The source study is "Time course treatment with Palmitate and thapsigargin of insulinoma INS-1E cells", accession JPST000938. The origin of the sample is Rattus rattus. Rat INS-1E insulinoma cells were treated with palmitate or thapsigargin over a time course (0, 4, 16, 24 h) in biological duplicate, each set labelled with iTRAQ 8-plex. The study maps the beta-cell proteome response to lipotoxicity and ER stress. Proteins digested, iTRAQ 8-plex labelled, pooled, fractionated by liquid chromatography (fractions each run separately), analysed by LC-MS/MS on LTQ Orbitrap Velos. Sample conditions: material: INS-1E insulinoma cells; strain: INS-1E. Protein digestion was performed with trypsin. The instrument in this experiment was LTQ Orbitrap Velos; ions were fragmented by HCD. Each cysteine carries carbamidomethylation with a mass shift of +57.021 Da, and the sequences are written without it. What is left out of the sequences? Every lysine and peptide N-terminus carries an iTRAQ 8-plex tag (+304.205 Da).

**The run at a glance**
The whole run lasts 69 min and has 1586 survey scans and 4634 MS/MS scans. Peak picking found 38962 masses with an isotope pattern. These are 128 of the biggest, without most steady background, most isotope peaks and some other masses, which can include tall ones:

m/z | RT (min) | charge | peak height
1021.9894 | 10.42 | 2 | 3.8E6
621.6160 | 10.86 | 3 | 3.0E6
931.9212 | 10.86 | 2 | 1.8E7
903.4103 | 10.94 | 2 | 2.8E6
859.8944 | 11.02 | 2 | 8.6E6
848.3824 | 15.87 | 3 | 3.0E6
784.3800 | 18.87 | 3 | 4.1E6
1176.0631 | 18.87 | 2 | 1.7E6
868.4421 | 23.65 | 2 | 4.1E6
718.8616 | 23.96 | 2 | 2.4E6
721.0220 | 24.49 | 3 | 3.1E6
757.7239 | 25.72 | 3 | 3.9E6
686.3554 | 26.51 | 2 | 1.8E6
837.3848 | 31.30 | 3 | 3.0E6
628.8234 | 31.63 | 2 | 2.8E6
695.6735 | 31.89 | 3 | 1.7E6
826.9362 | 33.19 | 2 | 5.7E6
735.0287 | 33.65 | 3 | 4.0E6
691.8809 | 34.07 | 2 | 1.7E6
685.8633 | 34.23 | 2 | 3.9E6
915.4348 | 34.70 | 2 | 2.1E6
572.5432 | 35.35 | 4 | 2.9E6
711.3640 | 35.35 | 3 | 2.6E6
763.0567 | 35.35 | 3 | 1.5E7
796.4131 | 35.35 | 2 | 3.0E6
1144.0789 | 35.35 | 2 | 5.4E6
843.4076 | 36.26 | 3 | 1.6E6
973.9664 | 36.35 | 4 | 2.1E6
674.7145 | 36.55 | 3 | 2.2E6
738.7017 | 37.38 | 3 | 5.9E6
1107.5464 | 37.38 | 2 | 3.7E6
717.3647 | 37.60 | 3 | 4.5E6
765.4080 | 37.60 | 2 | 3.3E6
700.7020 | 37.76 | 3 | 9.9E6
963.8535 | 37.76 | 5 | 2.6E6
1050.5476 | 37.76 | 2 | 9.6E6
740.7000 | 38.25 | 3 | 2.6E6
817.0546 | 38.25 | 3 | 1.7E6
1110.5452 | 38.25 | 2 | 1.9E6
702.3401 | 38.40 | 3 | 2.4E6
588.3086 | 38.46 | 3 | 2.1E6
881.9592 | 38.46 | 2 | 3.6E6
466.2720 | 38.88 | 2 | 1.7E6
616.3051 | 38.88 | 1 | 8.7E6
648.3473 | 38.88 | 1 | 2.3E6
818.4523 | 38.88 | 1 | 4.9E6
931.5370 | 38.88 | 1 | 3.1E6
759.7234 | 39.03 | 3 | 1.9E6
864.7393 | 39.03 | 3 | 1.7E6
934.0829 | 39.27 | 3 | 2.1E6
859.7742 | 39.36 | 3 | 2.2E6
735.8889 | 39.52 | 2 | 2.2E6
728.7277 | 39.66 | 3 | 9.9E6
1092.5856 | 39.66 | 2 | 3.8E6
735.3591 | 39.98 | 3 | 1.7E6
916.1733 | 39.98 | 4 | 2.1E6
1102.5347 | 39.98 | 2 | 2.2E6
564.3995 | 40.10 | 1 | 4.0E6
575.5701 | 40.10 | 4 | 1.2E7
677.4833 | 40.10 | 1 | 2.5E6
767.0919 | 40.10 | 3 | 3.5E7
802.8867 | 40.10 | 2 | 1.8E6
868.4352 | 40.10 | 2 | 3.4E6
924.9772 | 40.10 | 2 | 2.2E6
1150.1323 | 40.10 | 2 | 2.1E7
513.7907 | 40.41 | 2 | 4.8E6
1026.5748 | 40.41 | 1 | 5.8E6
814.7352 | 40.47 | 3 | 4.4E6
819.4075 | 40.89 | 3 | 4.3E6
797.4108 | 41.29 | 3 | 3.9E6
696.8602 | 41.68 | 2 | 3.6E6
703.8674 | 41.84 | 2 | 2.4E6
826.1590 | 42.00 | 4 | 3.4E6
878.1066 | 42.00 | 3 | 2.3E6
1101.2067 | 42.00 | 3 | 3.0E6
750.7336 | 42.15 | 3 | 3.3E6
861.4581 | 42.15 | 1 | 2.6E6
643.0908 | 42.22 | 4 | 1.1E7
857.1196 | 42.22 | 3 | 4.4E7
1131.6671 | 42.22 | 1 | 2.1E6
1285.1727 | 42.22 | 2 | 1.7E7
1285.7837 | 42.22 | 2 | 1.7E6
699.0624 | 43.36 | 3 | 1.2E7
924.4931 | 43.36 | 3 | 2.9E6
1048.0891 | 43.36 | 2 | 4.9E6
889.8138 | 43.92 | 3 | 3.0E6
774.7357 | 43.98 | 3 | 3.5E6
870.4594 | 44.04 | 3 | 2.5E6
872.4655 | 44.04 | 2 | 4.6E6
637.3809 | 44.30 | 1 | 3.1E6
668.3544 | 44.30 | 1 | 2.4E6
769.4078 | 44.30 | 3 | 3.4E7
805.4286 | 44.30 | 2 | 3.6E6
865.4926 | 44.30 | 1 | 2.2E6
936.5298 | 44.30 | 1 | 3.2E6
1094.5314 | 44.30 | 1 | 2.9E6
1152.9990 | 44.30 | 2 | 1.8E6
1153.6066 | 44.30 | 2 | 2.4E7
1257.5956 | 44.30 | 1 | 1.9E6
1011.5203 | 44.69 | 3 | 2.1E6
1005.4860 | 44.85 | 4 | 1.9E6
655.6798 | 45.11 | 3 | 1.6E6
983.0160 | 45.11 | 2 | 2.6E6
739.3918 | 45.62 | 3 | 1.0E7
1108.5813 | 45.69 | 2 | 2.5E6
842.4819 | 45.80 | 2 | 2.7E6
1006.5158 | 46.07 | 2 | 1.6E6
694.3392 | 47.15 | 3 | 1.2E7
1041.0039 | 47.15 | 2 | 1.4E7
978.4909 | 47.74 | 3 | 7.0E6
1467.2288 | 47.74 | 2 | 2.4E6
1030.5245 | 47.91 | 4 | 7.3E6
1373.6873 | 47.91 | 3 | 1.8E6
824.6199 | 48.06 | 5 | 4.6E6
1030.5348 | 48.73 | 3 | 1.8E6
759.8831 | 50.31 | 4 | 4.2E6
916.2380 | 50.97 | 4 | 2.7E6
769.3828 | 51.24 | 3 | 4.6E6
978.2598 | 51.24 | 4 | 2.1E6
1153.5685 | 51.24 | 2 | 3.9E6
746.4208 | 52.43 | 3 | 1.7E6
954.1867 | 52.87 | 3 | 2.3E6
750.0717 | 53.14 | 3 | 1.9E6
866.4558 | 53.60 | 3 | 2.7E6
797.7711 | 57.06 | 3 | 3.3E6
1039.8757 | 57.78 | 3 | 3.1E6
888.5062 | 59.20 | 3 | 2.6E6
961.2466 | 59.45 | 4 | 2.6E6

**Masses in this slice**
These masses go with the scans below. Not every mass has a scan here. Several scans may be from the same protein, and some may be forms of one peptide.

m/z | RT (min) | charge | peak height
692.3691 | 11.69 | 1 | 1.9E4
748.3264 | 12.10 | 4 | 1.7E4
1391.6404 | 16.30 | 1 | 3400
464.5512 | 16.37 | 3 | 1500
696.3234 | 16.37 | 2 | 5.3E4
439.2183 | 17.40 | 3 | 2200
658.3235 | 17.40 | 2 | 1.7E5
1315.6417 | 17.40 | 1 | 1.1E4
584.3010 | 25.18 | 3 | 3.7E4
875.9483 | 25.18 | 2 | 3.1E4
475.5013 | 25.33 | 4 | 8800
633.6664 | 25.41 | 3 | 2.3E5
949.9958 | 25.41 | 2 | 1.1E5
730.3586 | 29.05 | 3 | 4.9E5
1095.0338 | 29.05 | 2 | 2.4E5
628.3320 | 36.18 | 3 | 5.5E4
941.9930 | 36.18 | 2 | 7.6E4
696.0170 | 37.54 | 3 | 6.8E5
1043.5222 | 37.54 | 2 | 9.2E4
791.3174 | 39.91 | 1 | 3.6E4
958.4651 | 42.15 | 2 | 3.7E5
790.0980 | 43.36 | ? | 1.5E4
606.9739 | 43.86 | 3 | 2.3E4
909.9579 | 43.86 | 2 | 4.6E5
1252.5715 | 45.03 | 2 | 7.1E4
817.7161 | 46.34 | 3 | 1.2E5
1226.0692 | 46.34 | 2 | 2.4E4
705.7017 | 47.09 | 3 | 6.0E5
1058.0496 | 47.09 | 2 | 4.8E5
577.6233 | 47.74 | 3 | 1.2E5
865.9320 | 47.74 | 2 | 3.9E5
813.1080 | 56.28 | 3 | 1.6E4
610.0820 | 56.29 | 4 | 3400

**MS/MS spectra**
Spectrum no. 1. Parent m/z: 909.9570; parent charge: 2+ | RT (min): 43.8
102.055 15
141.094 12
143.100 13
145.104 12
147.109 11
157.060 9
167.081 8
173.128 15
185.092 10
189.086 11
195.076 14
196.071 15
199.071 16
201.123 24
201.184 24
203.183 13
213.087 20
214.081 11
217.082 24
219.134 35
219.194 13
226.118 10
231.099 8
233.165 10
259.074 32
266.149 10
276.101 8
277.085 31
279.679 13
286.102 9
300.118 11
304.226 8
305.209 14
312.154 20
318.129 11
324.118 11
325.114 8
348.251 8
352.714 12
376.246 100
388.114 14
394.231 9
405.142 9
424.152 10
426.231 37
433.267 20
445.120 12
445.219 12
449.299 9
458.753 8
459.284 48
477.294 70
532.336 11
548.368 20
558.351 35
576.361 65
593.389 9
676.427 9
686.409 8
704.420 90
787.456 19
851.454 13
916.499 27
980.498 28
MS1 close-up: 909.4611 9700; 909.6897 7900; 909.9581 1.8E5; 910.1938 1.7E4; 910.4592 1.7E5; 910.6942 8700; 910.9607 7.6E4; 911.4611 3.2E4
Peak labels: 219.134 y2 +TV, 376.246 b1 +A, 477.294 b2 +T, 576.361 b3 +V, 704.420 b4 +Q, 851.454 b5 +M(ox), 980.498 b6 +E, 201.123 y2-H2O, 459.284 b2-H2O, 558.351 b3-H2O, 686.409 b4-H2O, 787.456 b5-CH4SO, 916.499 b6-CH4SO, 348.251 a1, 449.299 a2, 548.368 a3, 676.427 a4, 189.086 int. SE-CO, 199.071 int. SE-H2O, 213.087 int. ET-H2O, 217.082 int. SE, 231.099 int. ET, 259.074 int. M(ox)E-H2O, 276.101 int. QM(ox), 277.085 int. M(ox)E, 300.118 int. SET-H2O, 318.129 int. SET, 405.142 int. QM(ox)E, 424.152 int. M(ox)EF, 102.055 imm E, 305.209 tag ion
Candidates, best first:
  ATVQM(ox)EFLGSSETV (99%)

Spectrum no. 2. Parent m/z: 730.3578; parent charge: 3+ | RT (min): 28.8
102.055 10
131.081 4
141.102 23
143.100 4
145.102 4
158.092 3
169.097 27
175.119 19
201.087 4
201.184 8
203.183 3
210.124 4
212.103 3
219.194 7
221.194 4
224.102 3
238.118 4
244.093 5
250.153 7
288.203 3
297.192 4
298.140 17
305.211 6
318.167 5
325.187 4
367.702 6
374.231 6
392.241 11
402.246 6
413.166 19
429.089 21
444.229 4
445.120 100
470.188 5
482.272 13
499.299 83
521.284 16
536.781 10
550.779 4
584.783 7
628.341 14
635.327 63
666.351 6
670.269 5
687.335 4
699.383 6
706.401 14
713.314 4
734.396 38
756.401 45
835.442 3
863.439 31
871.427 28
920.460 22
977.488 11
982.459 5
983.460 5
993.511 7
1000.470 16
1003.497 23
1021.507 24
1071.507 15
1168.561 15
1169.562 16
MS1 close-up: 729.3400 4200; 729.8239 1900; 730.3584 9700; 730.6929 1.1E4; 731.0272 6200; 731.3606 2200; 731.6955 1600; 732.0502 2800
Peak labels: 175.119 y1 +R, 288.203 y2 +L, 402.246 y4 +GG, 499.299 y5 +P, 250.153 y5^2+, 628.341 y6 +E, 699.383 y7 +A, 756.401 y8 +G, 871.427 y9 +D, 1000.470 y10 +E, 1071.507 y11 +A, 1168.561 y12 +P, 584.783 y12^2+, 392.241 b1 +S, 521.284 b2 +E, 635.327 b3 +N, 734.396 b4 +V, 863.439 b5 +E, 920.460 b6 +G, 1021.507 b7 +T, 158.092 y1-NH3, 482.272 y5-NH3, 982.459 y10-H2O, 1003.497 b7-H2O, 706.401 a4, 835.442 a5, 993.511 a7, 141.102 int. PA-CO, 169.097 int. PA, 201.087 int. AE, 212.103 int. PGG, 244.093 int. EN, 298.140 int. PAE, 325.187 int. PGGL, 413.166 int. PAED, 470.188 int. PAEDG, 102.055 imm E, 305.211 tag ion, 983.460 y10-H2O M+1, 1169.562 y12 M+1
Candidates, best first:
  SENVEGTPAEDGAEPGGLR (99%)

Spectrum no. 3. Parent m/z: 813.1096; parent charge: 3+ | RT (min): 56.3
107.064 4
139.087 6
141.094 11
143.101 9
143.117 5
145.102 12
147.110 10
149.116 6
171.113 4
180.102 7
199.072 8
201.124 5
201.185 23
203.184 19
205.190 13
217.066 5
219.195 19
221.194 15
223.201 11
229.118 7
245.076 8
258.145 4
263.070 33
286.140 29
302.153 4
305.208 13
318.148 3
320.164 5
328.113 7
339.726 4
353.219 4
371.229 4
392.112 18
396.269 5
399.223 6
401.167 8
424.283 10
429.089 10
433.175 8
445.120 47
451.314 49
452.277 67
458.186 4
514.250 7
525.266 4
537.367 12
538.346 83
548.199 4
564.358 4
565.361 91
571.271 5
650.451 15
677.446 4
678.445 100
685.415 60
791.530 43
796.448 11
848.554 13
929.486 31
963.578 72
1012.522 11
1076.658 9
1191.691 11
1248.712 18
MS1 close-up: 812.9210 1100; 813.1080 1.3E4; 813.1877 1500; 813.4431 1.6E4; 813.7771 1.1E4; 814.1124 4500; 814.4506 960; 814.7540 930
Peak labels: 451.314 y1 +K, 538.346 y2 +S, 685.415 y3 +F, 929.486 y5 +DE, 452.277 b1 +F, 565.361 b2 +L, 678.445 b3 +I, 791.530 b4 +L, 848.554 b5 +G, 963.578 b6 +D, 1076.658 b7 +I, 1191.691 b8 +D, 1248.712 b9 +G, 796.448 y4-H2O, 399.223 y4-NH3^2+, 1012.522 y6-CH4SO, 424.283 a1, 537.367 a2, 650.451 a3, 143.117 int. LG-CO, 171.113 int. LG, 201.124 int. DI-CO, 229.118 int. DI, 245.076 int. DE, 263.070 int. M(ox)D, 286.140 int. LGD, 318.148 int. GLM(ox), 392.112 int. M(ox)DE, 401.167 int. GDID, 433.175 int. DGLM(ox), 305.208 tag ion
Candidates, best first:
  FLILGDIDGLM(ox)DEFSK (99%)

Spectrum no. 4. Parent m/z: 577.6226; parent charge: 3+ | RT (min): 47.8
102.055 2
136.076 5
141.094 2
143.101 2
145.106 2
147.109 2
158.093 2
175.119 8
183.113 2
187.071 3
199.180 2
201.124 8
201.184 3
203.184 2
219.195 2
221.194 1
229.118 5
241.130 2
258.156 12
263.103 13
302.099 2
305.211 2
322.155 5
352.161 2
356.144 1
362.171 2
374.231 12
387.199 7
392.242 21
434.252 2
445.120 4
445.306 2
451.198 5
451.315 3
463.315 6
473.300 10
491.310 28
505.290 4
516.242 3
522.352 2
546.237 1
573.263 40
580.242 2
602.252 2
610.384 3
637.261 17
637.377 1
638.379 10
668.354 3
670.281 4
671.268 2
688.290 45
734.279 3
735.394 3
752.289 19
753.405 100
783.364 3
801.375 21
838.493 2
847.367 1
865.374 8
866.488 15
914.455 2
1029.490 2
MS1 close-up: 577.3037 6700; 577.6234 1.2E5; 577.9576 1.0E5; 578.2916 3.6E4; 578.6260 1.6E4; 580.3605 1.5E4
Peak labels: 175.119 y1 +R, 322.155 y2 +M(ox), 451.198 y3 +E, 580.242 y4 +E, 637.261 y5 +G, 752.289 y6 +D, 865.374 y7 +L, 392.242 b1 +S, 491.310 b2 +V, 638.379 b3 +F, 753.405 b4 +D, 866.488 b5 +I, 158.093 y1-NH3, 258.156 y2-CH4SO, 387.199 y3-CH4SO, 516.242 y4-CH4SO, 573.263 y5-CH4SO, 688.290 y6-CH4SO, 734.279 y6-H2O, 801.375 y7-CH4SO, 847.367 y7-H2O, 914.455 y8-CH4SO, 1029.490 y9-CH4SO, 473.300 b2-H2O, 735.394 b4-H2O, 463.315 a2, 610.384 a3, 838.493 a5, 187.071 int. GE, 201.124 int. DI-CO, 229.118 int. DI, 263.103 int. FD, 302.099 int. DGE, 362.171 int. VFD, 102.055 imm E, 305.211 tag ion
Candidates, best first:
  SVFDILDGEEM(ox)R (99%)

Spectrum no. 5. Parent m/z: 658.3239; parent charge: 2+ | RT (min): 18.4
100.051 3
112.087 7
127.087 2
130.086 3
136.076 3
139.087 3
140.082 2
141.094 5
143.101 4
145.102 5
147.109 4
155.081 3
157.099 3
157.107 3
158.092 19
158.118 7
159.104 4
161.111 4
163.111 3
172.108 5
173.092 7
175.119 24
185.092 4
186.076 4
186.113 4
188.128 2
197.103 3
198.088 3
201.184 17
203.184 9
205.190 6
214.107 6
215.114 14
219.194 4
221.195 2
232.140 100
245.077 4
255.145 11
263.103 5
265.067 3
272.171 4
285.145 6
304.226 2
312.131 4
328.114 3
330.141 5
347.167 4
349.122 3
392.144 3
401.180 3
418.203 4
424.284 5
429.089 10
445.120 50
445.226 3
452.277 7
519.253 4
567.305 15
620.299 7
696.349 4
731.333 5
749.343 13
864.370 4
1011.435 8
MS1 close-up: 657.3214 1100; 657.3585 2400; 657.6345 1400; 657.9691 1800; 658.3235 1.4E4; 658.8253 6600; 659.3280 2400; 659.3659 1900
Peak labels: 175.119 y1 +R, 232.140 y2 +G, 347.167 y3 +D, 418.203 y4 +A, 519.253 y5 +T, 620.299 y6 +T, 749.343 y7 +E, 864.370 y8 +D, 452.277 b1 +F, 567.305 b2 +D, 696.349 b3 +E, 157.107 y1-H2O, 158.092 y1-NH3, 215.114 y2-NH3, 330.141 y3-NH3, 401.180 y4-NH3, 731.333 y7-H2O, 424.284 a1, 155.081 int. TA-H2O, 173.092 int. TA, 245.077 int. DE, 112.087 imm R-NH3
Candidates, best first:
  FDETTADGR (99%)

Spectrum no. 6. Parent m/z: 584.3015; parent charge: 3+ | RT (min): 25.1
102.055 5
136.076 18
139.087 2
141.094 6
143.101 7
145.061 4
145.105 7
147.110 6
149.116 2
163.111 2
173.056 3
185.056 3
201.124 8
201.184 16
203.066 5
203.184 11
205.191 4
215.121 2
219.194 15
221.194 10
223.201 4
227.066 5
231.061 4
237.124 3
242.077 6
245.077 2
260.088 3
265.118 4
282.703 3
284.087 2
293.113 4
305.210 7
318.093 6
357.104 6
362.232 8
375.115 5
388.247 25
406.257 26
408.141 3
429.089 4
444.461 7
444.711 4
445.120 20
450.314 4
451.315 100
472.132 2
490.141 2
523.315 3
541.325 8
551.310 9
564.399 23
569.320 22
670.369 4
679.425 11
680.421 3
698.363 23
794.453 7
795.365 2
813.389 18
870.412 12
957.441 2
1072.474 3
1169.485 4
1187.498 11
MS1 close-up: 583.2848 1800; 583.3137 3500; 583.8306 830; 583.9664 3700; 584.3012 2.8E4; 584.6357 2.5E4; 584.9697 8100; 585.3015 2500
Peak labels: 451.315 y1 +K, 564.399 y2 +L, 282.703 y2^2+, 679.425 y3 +D, 794.453 y4 +D, 406.257 b1 +T, 569.320 b2 +Y, 698.363 b3 +E, 813.389 b4 +D, 870.412 b5 +G, 957.441 b6 +S, 1072.474 b7 +D, 1187.498 b8 +D, 551.310 b2-H2O, 1169.485 b8-H2O, 541.325 a2, 670.369 a3, 145.061 int. GS, 173.056 int. DG, 185.056 int. SD-H2O, 203.066 int. SD, 227.066 int. ED-H2O, 231.061 int. DD, 242.077 int. DGS-H2O, 245.077 int. ED, 260.088 int. DGS, 265.118 int. YE-CO, 293.113 int. YE, 318.093 int. SDD, 375.115 int. DGSD, 408.141 int. YED, 102.055 imm E, 136.076 imm Y, 305.210 tag ion, 680.421 y3 M+1
Candidates, best first:
  TYEDGSDDLK (99%)

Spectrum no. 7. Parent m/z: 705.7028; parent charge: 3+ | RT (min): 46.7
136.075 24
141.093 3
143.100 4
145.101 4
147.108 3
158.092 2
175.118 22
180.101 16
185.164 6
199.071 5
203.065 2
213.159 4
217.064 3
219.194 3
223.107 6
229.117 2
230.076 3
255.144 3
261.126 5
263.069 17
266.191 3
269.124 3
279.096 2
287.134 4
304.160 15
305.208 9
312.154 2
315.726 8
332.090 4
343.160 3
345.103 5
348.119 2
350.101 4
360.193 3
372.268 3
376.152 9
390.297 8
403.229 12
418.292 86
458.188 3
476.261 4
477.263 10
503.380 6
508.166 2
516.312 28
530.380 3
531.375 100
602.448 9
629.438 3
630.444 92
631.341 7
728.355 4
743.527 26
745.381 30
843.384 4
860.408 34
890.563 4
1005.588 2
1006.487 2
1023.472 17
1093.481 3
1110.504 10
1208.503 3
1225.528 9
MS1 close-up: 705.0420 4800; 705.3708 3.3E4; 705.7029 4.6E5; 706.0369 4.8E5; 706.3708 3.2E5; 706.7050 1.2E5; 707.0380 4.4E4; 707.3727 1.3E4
Peak labels: 175.118 y1 +R, 304.160 y2 +E, 403.229 y3 +V, 516.312 y4 +L, 631.341 y5 +D, 745.381 y6 +N, 860.408 y7 +D, 1023.472 y8 +Y, 1110.504 y9 +S, 1225.528 y10 +D, 418.292 b1 +I, 531.375 b2 +I, 630.444 b3 +V, 743.527 b4 +I, 890.563 b5 +M(ox), 1005.588 b6 +D, 158.092 y1-NH3, 287.134 y2-NH3, 728.355 y6-NH3, 843.384 y7-NH3, 1093.481 y9-NH3, 1208.503 y10-NH3, 390.297 a1, 503.380 a2, 602.448 a3, 185.164 int. IV-CO, 203.065 int. DS, 213.159 int. IV, 229.117 int. DL, 230.076 int. DN, 261.126 int. IM(ox), 263.069 int. M(ox)D, 279.096 int. YD, 332.090 int. M(ox)DS-H2O, 343.160 int. NDL, 345.103 int. DND, 350.101 int. M(ox)DS, 360.193 int. VIM(ox), 376.152 int. IM(ox)D, 458.188 int. DNDL, 508.166 int. YDND, 136.075 imm Y, 305.208 tag ion
Candidates, best first:
  IIVIM(ox)DSYDNDLVER (99%)

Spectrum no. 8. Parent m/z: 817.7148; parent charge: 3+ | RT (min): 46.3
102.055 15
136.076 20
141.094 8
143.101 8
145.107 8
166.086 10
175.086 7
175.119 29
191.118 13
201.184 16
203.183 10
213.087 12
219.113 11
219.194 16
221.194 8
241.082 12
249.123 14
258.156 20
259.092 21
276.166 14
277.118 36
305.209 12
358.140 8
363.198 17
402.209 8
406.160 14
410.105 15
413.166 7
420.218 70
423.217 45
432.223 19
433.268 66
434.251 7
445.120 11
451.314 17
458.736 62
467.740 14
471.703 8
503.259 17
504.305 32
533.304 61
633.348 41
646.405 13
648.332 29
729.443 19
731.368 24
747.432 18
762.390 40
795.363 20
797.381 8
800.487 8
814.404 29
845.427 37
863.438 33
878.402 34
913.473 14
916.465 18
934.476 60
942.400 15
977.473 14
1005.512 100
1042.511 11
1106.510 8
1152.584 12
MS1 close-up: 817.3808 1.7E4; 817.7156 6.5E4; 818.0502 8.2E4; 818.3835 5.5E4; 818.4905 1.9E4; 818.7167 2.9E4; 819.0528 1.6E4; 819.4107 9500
Peak labels: 175.119 y1 +R, 276.166 y2 +T, 363.198 y3 +S, 420.218 y4 +G, 533.304 y5 +I, 648.332 y6 +D, 795.363 y7 +M(ox), 942.400 y8 +M(ox), 471.703 y8^2+, 433.268 b1 +Q, 504.305 b2 +A, 633.348 b3 +E, 762.390 b4 +E, 863.438 b5 +T, 934.476 b6 +A, 1005.512 b7 +A, 1152.584 b8 +F, 258.156 y2-H2O, 402.209 y4-H2O, 731.368 y7-CH4SO, 878.402 y8-CH4SO, 977.473 y9-CH4SO, 1106.510 y10-CH4SO, 845.427 b5-H2O, 916.465 b6-H2O, 191.118 int. AF-CO, 219.113 int. AF, 241.082 int. EE-H2O, 249.123 int. FE-CO, 259.092 int. EE, 277.118 int. FE, 406.160 int. FEE, 410.105 int. M(ox)M(ox)D, 102.055 imm E, 305.209 tag ion
Candidates, best first:
  QAEETAAFEEVM(ox)M(ox)DIGSTR (99%)

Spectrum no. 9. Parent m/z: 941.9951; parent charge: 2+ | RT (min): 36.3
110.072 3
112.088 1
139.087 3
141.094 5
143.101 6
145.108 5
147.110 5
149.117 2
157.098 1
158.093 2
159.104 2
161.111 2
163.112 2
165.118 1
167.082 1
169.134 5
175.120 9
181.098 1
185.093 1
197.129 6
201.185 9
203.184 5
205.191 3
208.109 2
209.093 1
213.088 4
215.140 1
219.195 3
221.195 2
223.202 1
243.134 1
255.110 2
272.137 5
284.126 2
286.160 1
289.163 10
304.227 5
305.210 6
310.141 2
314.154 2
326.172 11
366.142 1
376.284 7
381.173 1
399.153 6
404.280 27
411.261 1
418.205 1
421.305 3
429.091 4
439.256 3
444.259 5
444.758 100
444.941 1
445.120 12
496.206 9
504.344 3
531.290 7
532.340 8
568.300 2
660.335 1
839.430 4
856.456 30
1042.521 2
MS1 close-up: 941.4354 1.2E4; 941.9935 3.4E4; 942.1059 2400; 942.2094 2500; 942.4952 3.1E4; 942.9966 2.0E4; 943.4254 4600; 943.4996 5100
Peak labels: 175.120 y1 +R, 289.163 y2 +N, 418.205 y3 +E, 531.290 y4 +I, 660.335 y5 +E, 856.456 y7 +PV, 1042.521 y9 +AD, 404.280 b1 +V, 532.340 b2 +Q, 158.093 y1-NH3, 272.137 y2-NH3, 839.430 y7-NH3, 376.284 a1, 504.344 a2, 284.126 int. PDA, 310.141 int. PPD, 326.172 int. PVE, 381.173 int. PPDA, 399.153 int. PDAD, 439.256 int. PVEI, 496.206 int. PPDAD, 568.300 int. PVEIE, 112.088 imm R-NH3, 305.210 tag ion
Candidates, best first:
  VQPPDADPVEIENR (99%)

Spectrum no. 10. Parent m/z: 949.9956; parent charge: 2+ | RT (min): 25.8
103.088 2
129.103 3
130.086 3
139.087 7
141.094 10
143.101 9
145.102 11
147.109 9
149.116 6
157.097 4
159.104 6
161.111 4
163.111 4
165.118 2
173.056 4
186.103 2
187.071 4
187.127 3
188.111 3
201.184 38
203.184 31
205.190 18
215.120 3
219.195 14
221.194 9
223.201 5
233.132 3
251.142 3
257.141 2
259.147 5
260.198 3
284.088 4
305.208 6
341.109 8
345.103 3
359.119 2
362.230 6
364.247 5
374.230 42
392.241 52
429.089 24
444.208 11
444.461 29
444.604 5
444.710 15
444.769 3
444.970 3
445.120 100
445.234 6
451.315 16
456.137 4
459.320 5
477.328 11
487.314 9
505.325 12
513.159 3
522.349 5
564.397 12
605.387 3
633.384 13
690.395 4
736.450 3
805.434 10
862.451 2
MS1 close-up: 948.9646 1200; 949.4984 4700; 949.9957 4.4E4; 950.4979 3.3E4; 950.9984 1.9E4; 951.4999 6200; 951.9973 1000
Peak labels: 451.315 y1 +K, 564.397 y2 +L, 736.450 y4 +GD, 392.241 b1 +S, 505.325 b2 +I, 633.384 b3 +Q, 690.395 b4 +G, 805.434 b5 +D, 862.451 b6 +G, 487.314 b2-H2O, 364.247 a1, 477.328 a2, 605.387 a3, 345.103 int. GDGD, 359.119 int. GDGE, 305.208 tag ion
Candidates, best first:
  SIQGDGEGDGDLK (99%)

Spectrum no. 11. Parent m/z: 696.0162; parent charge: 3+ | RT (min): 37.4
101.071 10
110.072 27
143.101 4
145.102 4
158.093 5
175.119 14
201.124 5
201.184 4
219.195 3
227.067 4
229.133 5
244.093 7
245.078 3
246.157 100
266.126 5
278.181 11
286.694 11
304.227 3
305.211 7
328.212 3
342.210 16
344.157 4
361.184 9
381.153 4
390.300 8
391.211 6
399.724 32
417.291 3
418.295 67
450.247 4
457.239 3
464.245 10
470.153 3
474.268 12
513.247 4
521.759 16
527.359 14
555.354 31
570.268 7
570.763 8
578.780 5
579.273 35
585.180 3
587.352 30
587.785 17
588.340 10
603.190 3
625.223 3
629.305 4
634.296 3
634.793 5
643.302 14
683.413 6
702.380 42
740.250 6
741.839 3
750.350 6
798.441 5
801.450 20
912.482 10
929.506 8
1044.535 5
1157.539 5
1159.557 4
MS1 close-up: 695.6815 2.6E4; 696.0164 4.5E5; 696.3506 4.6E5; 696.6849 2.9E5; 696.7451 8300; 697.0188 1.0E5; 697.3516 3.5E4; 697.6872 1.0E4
Peak labels: 175.119 y1 +R, 246.157 y2 +A, 361.184 y3 +D, 474.268 y4 +L, 587.352 y5 +I, 702.380 y6 +D, 801.450 y7 +V, 929.506 y8 +Q, 1044.535 y9 +D, 1159.557 y10 +D, 418.295 b1 +L, 555.354 b2 +H, 278.181 b2^2+, 683.413 b3 +Q, 342.210 b3^2+, 798.441 b4 +D, 399.724 b4^2+, 464.245 b5^2+ +E, 521.759 b6^2+ +D, 1157.539 b7 +D, 579.273 b7^2+, 643.302 b8^2+ +Q, 750.350 b10^2+ +VD, 158.093 y1-NH3, 229.133 y2-NH3, 344.157 y3-NH3, 457.239 y4-NH3, 912.482 y8-NH3, 391.211 b4-NH3^2+, 513.247 b6-NH3^2+, 570.268 b7-H2O^2+, 570.763 b7-NH3^2+, 634.296 b8-H2O^2+, 634.793 b8-NH3^2+, 741.839 b10-NH3^2+, 390.300 a1, 527.359 a2, 227.067 int. DE-H2O, 244.093 int. QD, 245.078 int. DE, 266.126 int. HQ, 381.153 int. HQD, 101.071 imm Q, 110.072 imm H, 305.211 tag ion
Candidates, best first:
  LHQDEDDQVDILDAR (99%)

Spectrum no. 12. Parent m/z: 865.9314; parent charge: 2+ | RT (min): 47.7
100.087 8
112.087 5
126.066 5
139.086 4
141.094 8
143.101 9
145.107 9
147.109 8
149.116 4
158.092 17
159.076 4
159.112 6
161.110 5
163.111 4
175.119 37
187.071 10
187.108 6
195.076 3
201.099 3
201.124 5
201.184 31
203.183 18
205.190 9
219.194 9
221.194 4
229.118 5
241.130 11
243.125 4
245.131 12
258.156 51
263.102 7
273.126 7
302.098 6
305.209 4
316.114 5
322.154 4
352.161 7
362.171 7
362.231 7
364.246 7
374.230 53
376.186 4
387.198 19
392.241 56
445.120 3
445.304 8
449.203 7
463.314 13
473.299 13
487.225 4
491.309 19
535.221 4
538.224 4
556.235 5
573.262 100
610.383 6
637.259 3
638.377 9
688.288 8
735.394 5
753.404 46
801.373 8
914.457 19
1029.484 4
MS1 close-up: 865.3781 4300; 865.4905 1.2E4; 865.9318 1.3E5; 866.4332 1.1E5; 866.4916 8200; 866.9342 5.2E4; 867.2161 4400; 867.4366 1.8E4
The same neutral mass as scan 4, at another charge and at about the same time. The peaks in common include that scan's b1, b2, b3, b4, y1, y2 and y5.
Peak labels: 175.119 y1 +R, 322.154 y2 +M(ox), 637.259 y5 +GEE, 392.241 b1 +S, 491.309 b2 +V, 638.377 b3 +F, 753.404 b4 +D, 158.092 y1-NH3, 258.156 y2-CH4SO, 387.198 y3-CH4SO, 573.262 y5-CH4SO, 688.288 y6-CH4SO, 801.373 y7-CH4SO, 914.457 y8-CH4SO, 1029.484 y9-CH4SO, 538.224 y9-H2O^2+, 473.299 b2-H2O, 735.394 b4-H2O, 364.246 a1, 463.314 a2, 610.383 a3, 302.098 int. DGE, 316.114 int. GEE, 362.171 int. VFD, 376.186 int. FDI, 112.087 imm R-NH3, 305.209 tag ion
Candidates, best first:
  SVFDILDGEEM(ox)R (99%)

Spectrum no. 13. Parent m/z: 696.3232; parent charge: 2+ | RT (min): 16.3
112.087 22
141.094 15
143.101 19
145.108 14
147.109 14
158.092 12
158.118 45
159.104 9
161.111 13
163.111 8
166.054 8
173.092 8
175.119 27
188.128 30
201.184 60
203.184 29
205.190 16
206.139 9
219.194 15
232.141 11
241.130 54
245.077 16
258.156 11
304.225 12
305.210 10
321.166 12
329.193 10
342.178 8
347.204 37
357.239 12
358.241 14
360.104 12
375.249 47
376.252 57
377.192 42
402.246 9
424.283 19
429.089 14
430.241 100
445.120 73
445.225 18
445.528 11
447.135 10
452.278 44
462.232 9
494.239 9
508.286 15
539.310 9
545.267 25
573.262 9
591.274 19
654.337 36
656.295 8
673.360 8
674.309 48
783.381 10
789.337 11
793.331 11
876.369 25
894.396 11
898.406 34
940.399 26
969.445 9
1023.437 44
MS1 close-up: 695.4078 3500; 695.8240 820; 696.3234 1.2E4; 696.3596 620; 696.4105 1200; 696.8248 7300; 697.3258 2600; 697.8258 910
Peak labels: 166.054 y1 +M(ox), 494.239 y4 +ATR, 452.278 b1 +F, 539.310 b2 +S, 654.337 b3 +D, 783.381 b4 +E, 898.406 b5 +D, 969.445 b6 +A, 258.156 y2-CH4SO, 430.241 y4-CH4SO, 545.267 y5-CH4SO, 674.309 y6-CH4SO, 789.337 y7-CH4SO, 876.369 y8-CH4SO, 424.283 a1, 112.087 imm R-NH3, 305.210 tag ion
Candidates, best first:
  FSDEDATRM(ox) (99%)

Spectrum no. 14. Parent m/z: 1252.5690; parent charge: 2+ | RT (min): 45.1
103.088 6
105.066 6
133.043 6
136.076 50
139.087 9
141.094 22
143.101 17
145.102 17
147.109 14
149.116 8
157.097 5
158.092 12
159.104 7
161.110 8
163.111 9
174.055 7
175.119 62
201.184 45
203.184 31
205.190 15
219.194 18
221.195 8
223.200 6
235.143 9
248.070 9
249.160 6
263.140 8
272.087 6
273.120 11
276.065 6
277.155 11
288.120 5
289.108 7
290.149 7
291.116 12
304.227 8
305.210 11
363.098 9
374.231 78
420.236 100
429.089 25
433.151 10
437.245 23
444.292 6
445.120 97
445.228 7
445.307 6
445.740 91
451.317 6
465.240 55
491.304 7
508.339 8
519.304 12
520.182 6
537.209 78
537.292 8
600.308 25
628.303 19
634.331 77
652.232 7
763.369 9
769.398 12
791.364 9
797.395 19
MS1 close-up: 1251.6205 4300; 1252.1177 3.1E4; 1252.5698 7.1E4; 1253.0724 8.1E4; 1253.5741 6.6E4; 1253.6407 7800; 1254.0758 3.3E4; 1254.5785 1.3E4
Peak labels: 175.119 y1 +R, 537.209 y4 +SCD, 652.232 y5 +D, 465.240 b1 +C, 628.303 b2 +Y, 791.364 b3 +Y, 158.092 y1-NH3, 273.120 y2-NH3, 433.151 y3-NH3, 520.182 y4-NH3, 437.245 a1, 600.308 a2, 763.369 a3, 288.120 int. TDA, 363.098 int. DSC, 133.043 imm C(cam), 136.076 imm Y, 305.210 tag ion
Candidates, best first:
  CYYSNTDAVIYVVDSCDR (90%)

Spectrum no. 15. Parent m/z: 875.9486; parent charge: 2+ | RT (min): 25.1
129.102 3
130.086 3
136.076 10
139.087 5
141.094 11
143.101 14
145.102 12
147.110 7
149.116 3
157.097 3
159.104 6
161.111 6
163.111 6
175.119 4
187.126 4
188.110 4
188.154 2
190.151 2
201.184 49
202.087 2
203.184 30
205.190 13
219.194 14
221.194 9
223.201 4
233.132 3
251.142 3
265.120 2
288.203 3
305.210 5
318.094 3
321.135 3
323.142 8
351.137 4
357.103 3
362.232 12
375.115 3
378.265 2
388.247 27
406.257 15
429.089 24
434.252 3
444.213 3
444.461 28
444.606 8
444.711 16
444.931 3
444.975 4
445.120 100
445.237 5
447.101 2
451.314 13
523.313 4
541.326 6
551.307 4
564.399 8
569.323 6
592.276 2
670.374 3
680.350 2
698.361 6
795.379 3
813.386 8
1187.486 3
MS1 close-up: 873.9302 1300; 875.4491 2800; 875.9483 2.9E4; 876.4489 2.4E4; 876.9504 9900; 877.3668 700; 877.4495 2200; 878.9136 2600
Same neutral mass as scan 6, in a different charge state and at about the same time. Recurring here: that scan's b1, b2, b3, b4, b8, y1 and y2.
Peak labels: 451.314 y1 +K, 564.399 y2 +L, 406.257 b1 +T, 569.323 b2 +Y, 698.361 b3 +E, 813.386 b4 +D, 1187.486 b8, 551.307 b2-H2O, 680.350 b3-H2O, 795.379 b4-H2O, 378.265 a1, 541.326 a2, 136.076 imm Y, 305.210 tag ion
Candidates, best first:
  TYEDGSDDLK (90%)

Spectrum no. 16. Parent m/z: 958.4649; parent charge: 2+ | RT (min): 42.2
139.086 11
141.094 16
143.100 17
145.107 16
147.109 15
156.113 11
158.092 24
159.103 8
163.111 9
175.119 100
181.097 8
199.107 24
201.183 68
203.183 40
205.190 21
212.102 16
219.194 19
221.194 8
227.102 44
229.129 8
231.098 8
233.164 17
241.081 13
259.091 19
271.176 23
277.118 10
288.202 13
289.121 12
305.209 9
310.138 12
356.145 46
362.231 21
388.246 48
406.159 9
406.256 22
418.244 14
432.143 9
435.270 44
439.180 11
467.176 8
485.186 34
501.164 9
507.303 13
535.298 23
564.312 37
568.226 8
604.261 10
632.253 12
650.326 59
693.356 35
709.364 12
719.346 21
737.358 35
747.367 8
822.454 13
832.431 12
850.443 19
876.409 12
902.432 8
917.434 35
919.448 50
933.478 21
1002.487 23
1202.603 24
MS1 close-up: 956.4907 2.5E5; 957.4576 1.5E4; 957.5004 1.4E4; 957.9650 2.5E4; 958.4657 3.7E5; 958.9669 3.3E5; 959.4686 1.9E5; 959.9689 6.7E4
Peak labels: 175.119 y1 +R, 288.202 y2 +L, 435.270 y3 +F, 564.312 y4 +E, 693.356 y5 +E, 919.448 y7 +PE, 406.256 b1 +T, 535.298 b2 +E, 650.326 b3 +D, 737.358 b4 +S, 850.443 b5 +L, 158.092 y1-NH3, 271.176 y2-NH3, 418.244 y3-NH3, 1002.487 y8-CH4SO, 1202.603 y10-CH4SO, 719.346 b4-H2O, 832.431 b5-H2O, 933.478 b6-CH4SO, 507.303 a2, 709.364 a4, 822.454 a5, 356.145 int. PEE, 406.159 int. EEF, 485.186 int. PEEE, 632.253 int. PEEEF, 305.209 tag ion
Candidates, best first:
  TEDSLM(ox)PEEEFLR (99%)

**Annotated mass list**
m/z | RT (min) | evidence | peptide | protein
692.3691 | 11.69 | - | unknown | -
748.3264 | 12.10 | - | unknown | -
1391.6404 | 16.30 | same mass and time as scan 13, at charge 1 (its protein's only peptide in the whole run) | FSDEDATRM(ox) | Dcamkl1 (rests on one peptide)
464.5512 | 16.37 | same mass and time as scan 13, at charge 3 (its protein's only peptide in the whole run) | FSDEDATRM(ox) | Dcamkl1 (rests on one peptide)
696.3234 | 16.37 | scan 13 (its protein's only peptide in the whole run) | FSDEDATRM(ox) | Dcamkl1 (rests on one peptide)
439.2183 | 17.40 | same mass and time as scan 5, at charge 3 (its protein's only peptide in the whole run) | FDETTADGR | Fabp5 (rests on one peptide)
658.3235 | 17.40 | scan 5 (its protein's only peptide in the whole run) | FDETTADGR | Fabp5 (rests on one peptide)
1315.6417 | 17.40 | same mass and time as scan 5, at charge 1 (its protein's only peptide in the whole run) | FDETTADGR | Fabp5 (rests on one peptide)
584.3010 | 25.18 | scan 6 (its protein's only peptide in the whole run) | TYEDGSDDLK | Dbn1 (rests on one peptide)
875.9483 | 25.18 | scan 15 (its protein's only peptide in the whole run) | TYEDGSDDLK | Dbn1 (rests on one peptide)
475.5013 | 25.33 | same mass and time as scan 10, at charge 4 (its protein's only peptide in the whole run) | SIQGDGEGDGDLK | Napb (rests on one peptide)
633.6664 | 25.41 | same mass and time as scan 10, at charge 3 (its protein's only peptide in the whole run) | SIQGDGEGDGDLK | Napb (rests on one peptide)
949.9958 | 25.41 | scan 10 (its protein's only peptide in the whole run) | SIQGDGEGDGDLK | Napb (rests on one peptide)
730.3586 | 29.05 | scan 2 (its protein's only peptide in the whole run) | SENVEGTPAEDGAEPGGLR | Top2a (rests on one peptide)
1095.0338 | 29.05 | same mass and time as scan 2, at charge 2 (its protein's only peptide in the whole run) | SENVEGTPAEDGAEPGGLR | Top2a (rests on one peptide)
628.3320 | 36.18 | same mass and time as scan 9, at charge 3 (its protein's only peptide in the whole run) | VQPPDADPVEIENR | Polr3f (rests on one peptide)
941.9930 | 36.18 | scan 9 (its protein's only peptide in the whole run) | VQPPDADPVEIENR | Polr3f (rests on one peptide)
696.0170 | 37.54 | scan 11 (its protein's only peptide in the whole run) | LHQDEDDQVDILDAR | Kcnk6 (rests on one peptide)
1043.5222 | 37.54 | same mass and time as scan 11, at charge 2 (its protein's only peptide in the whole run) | LHQDEDDQVDILDAR | Kcnk6 (rests on one peptide)
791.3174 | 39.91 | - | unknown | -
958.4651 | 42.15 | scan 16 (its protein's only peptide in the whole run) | TEDSLM(ox)PEEEFLR | Sf3a1 (rests on one peptide)
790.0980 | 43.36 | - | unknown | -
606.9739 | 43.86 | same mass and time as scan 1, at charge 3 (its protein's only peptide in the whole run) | ATVQM(ox)EFLGSSETV | Slc2a2 (rests on one peptide)
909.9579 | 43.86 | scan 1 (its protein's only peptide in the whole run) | ATVQM(ox)EFLGSSETV | Slc2a2 (rests on one peptide)
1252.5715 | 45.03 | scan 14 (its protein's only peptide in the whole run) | CYYSNTDAVIYVVDSCDR | Arl1 (rests on one peptide)
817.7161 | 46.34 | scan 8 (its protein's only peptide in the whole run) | QAEETAAFEEVM(ox)M(ox)DIGSTR | Crtc2 (rests on one peptide)
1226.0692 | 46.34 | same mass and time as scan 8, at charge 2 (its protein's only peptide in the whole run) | QAEETAAFEEVM(ox)M(ox)DIGSTR | Crtc2 (rests on one peptide)
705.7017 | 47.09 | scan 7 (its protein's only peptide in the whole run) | IIVIM(ox)DSYDNDLVER | Acsl1 (rests on one peptide)
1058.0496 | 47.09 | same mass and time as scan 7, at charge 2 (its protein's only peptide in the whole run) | IIVIM(ox)DSYDNDLVER | Acsl1 (rests on one peptide)
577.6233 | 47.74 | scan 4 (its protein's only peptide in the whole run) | SVFDILDGEEM(ox)R | Cmtr1 (rests on one peptide)
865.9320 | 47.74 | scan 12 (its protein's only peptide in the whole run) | SVFDILDGEEM(ox)R | Cmtr1 (rests on one peptide)
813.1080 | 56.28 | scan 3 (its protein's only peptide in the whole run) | FLILGDIDGLM(ox)DEFSK | Nup107 (rests on one peptide)
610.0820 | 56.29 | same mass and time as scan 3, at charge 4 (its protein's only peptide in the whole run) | FLILGDIDGLM(ox)DEFSK | Nup107 (rests on one peptide)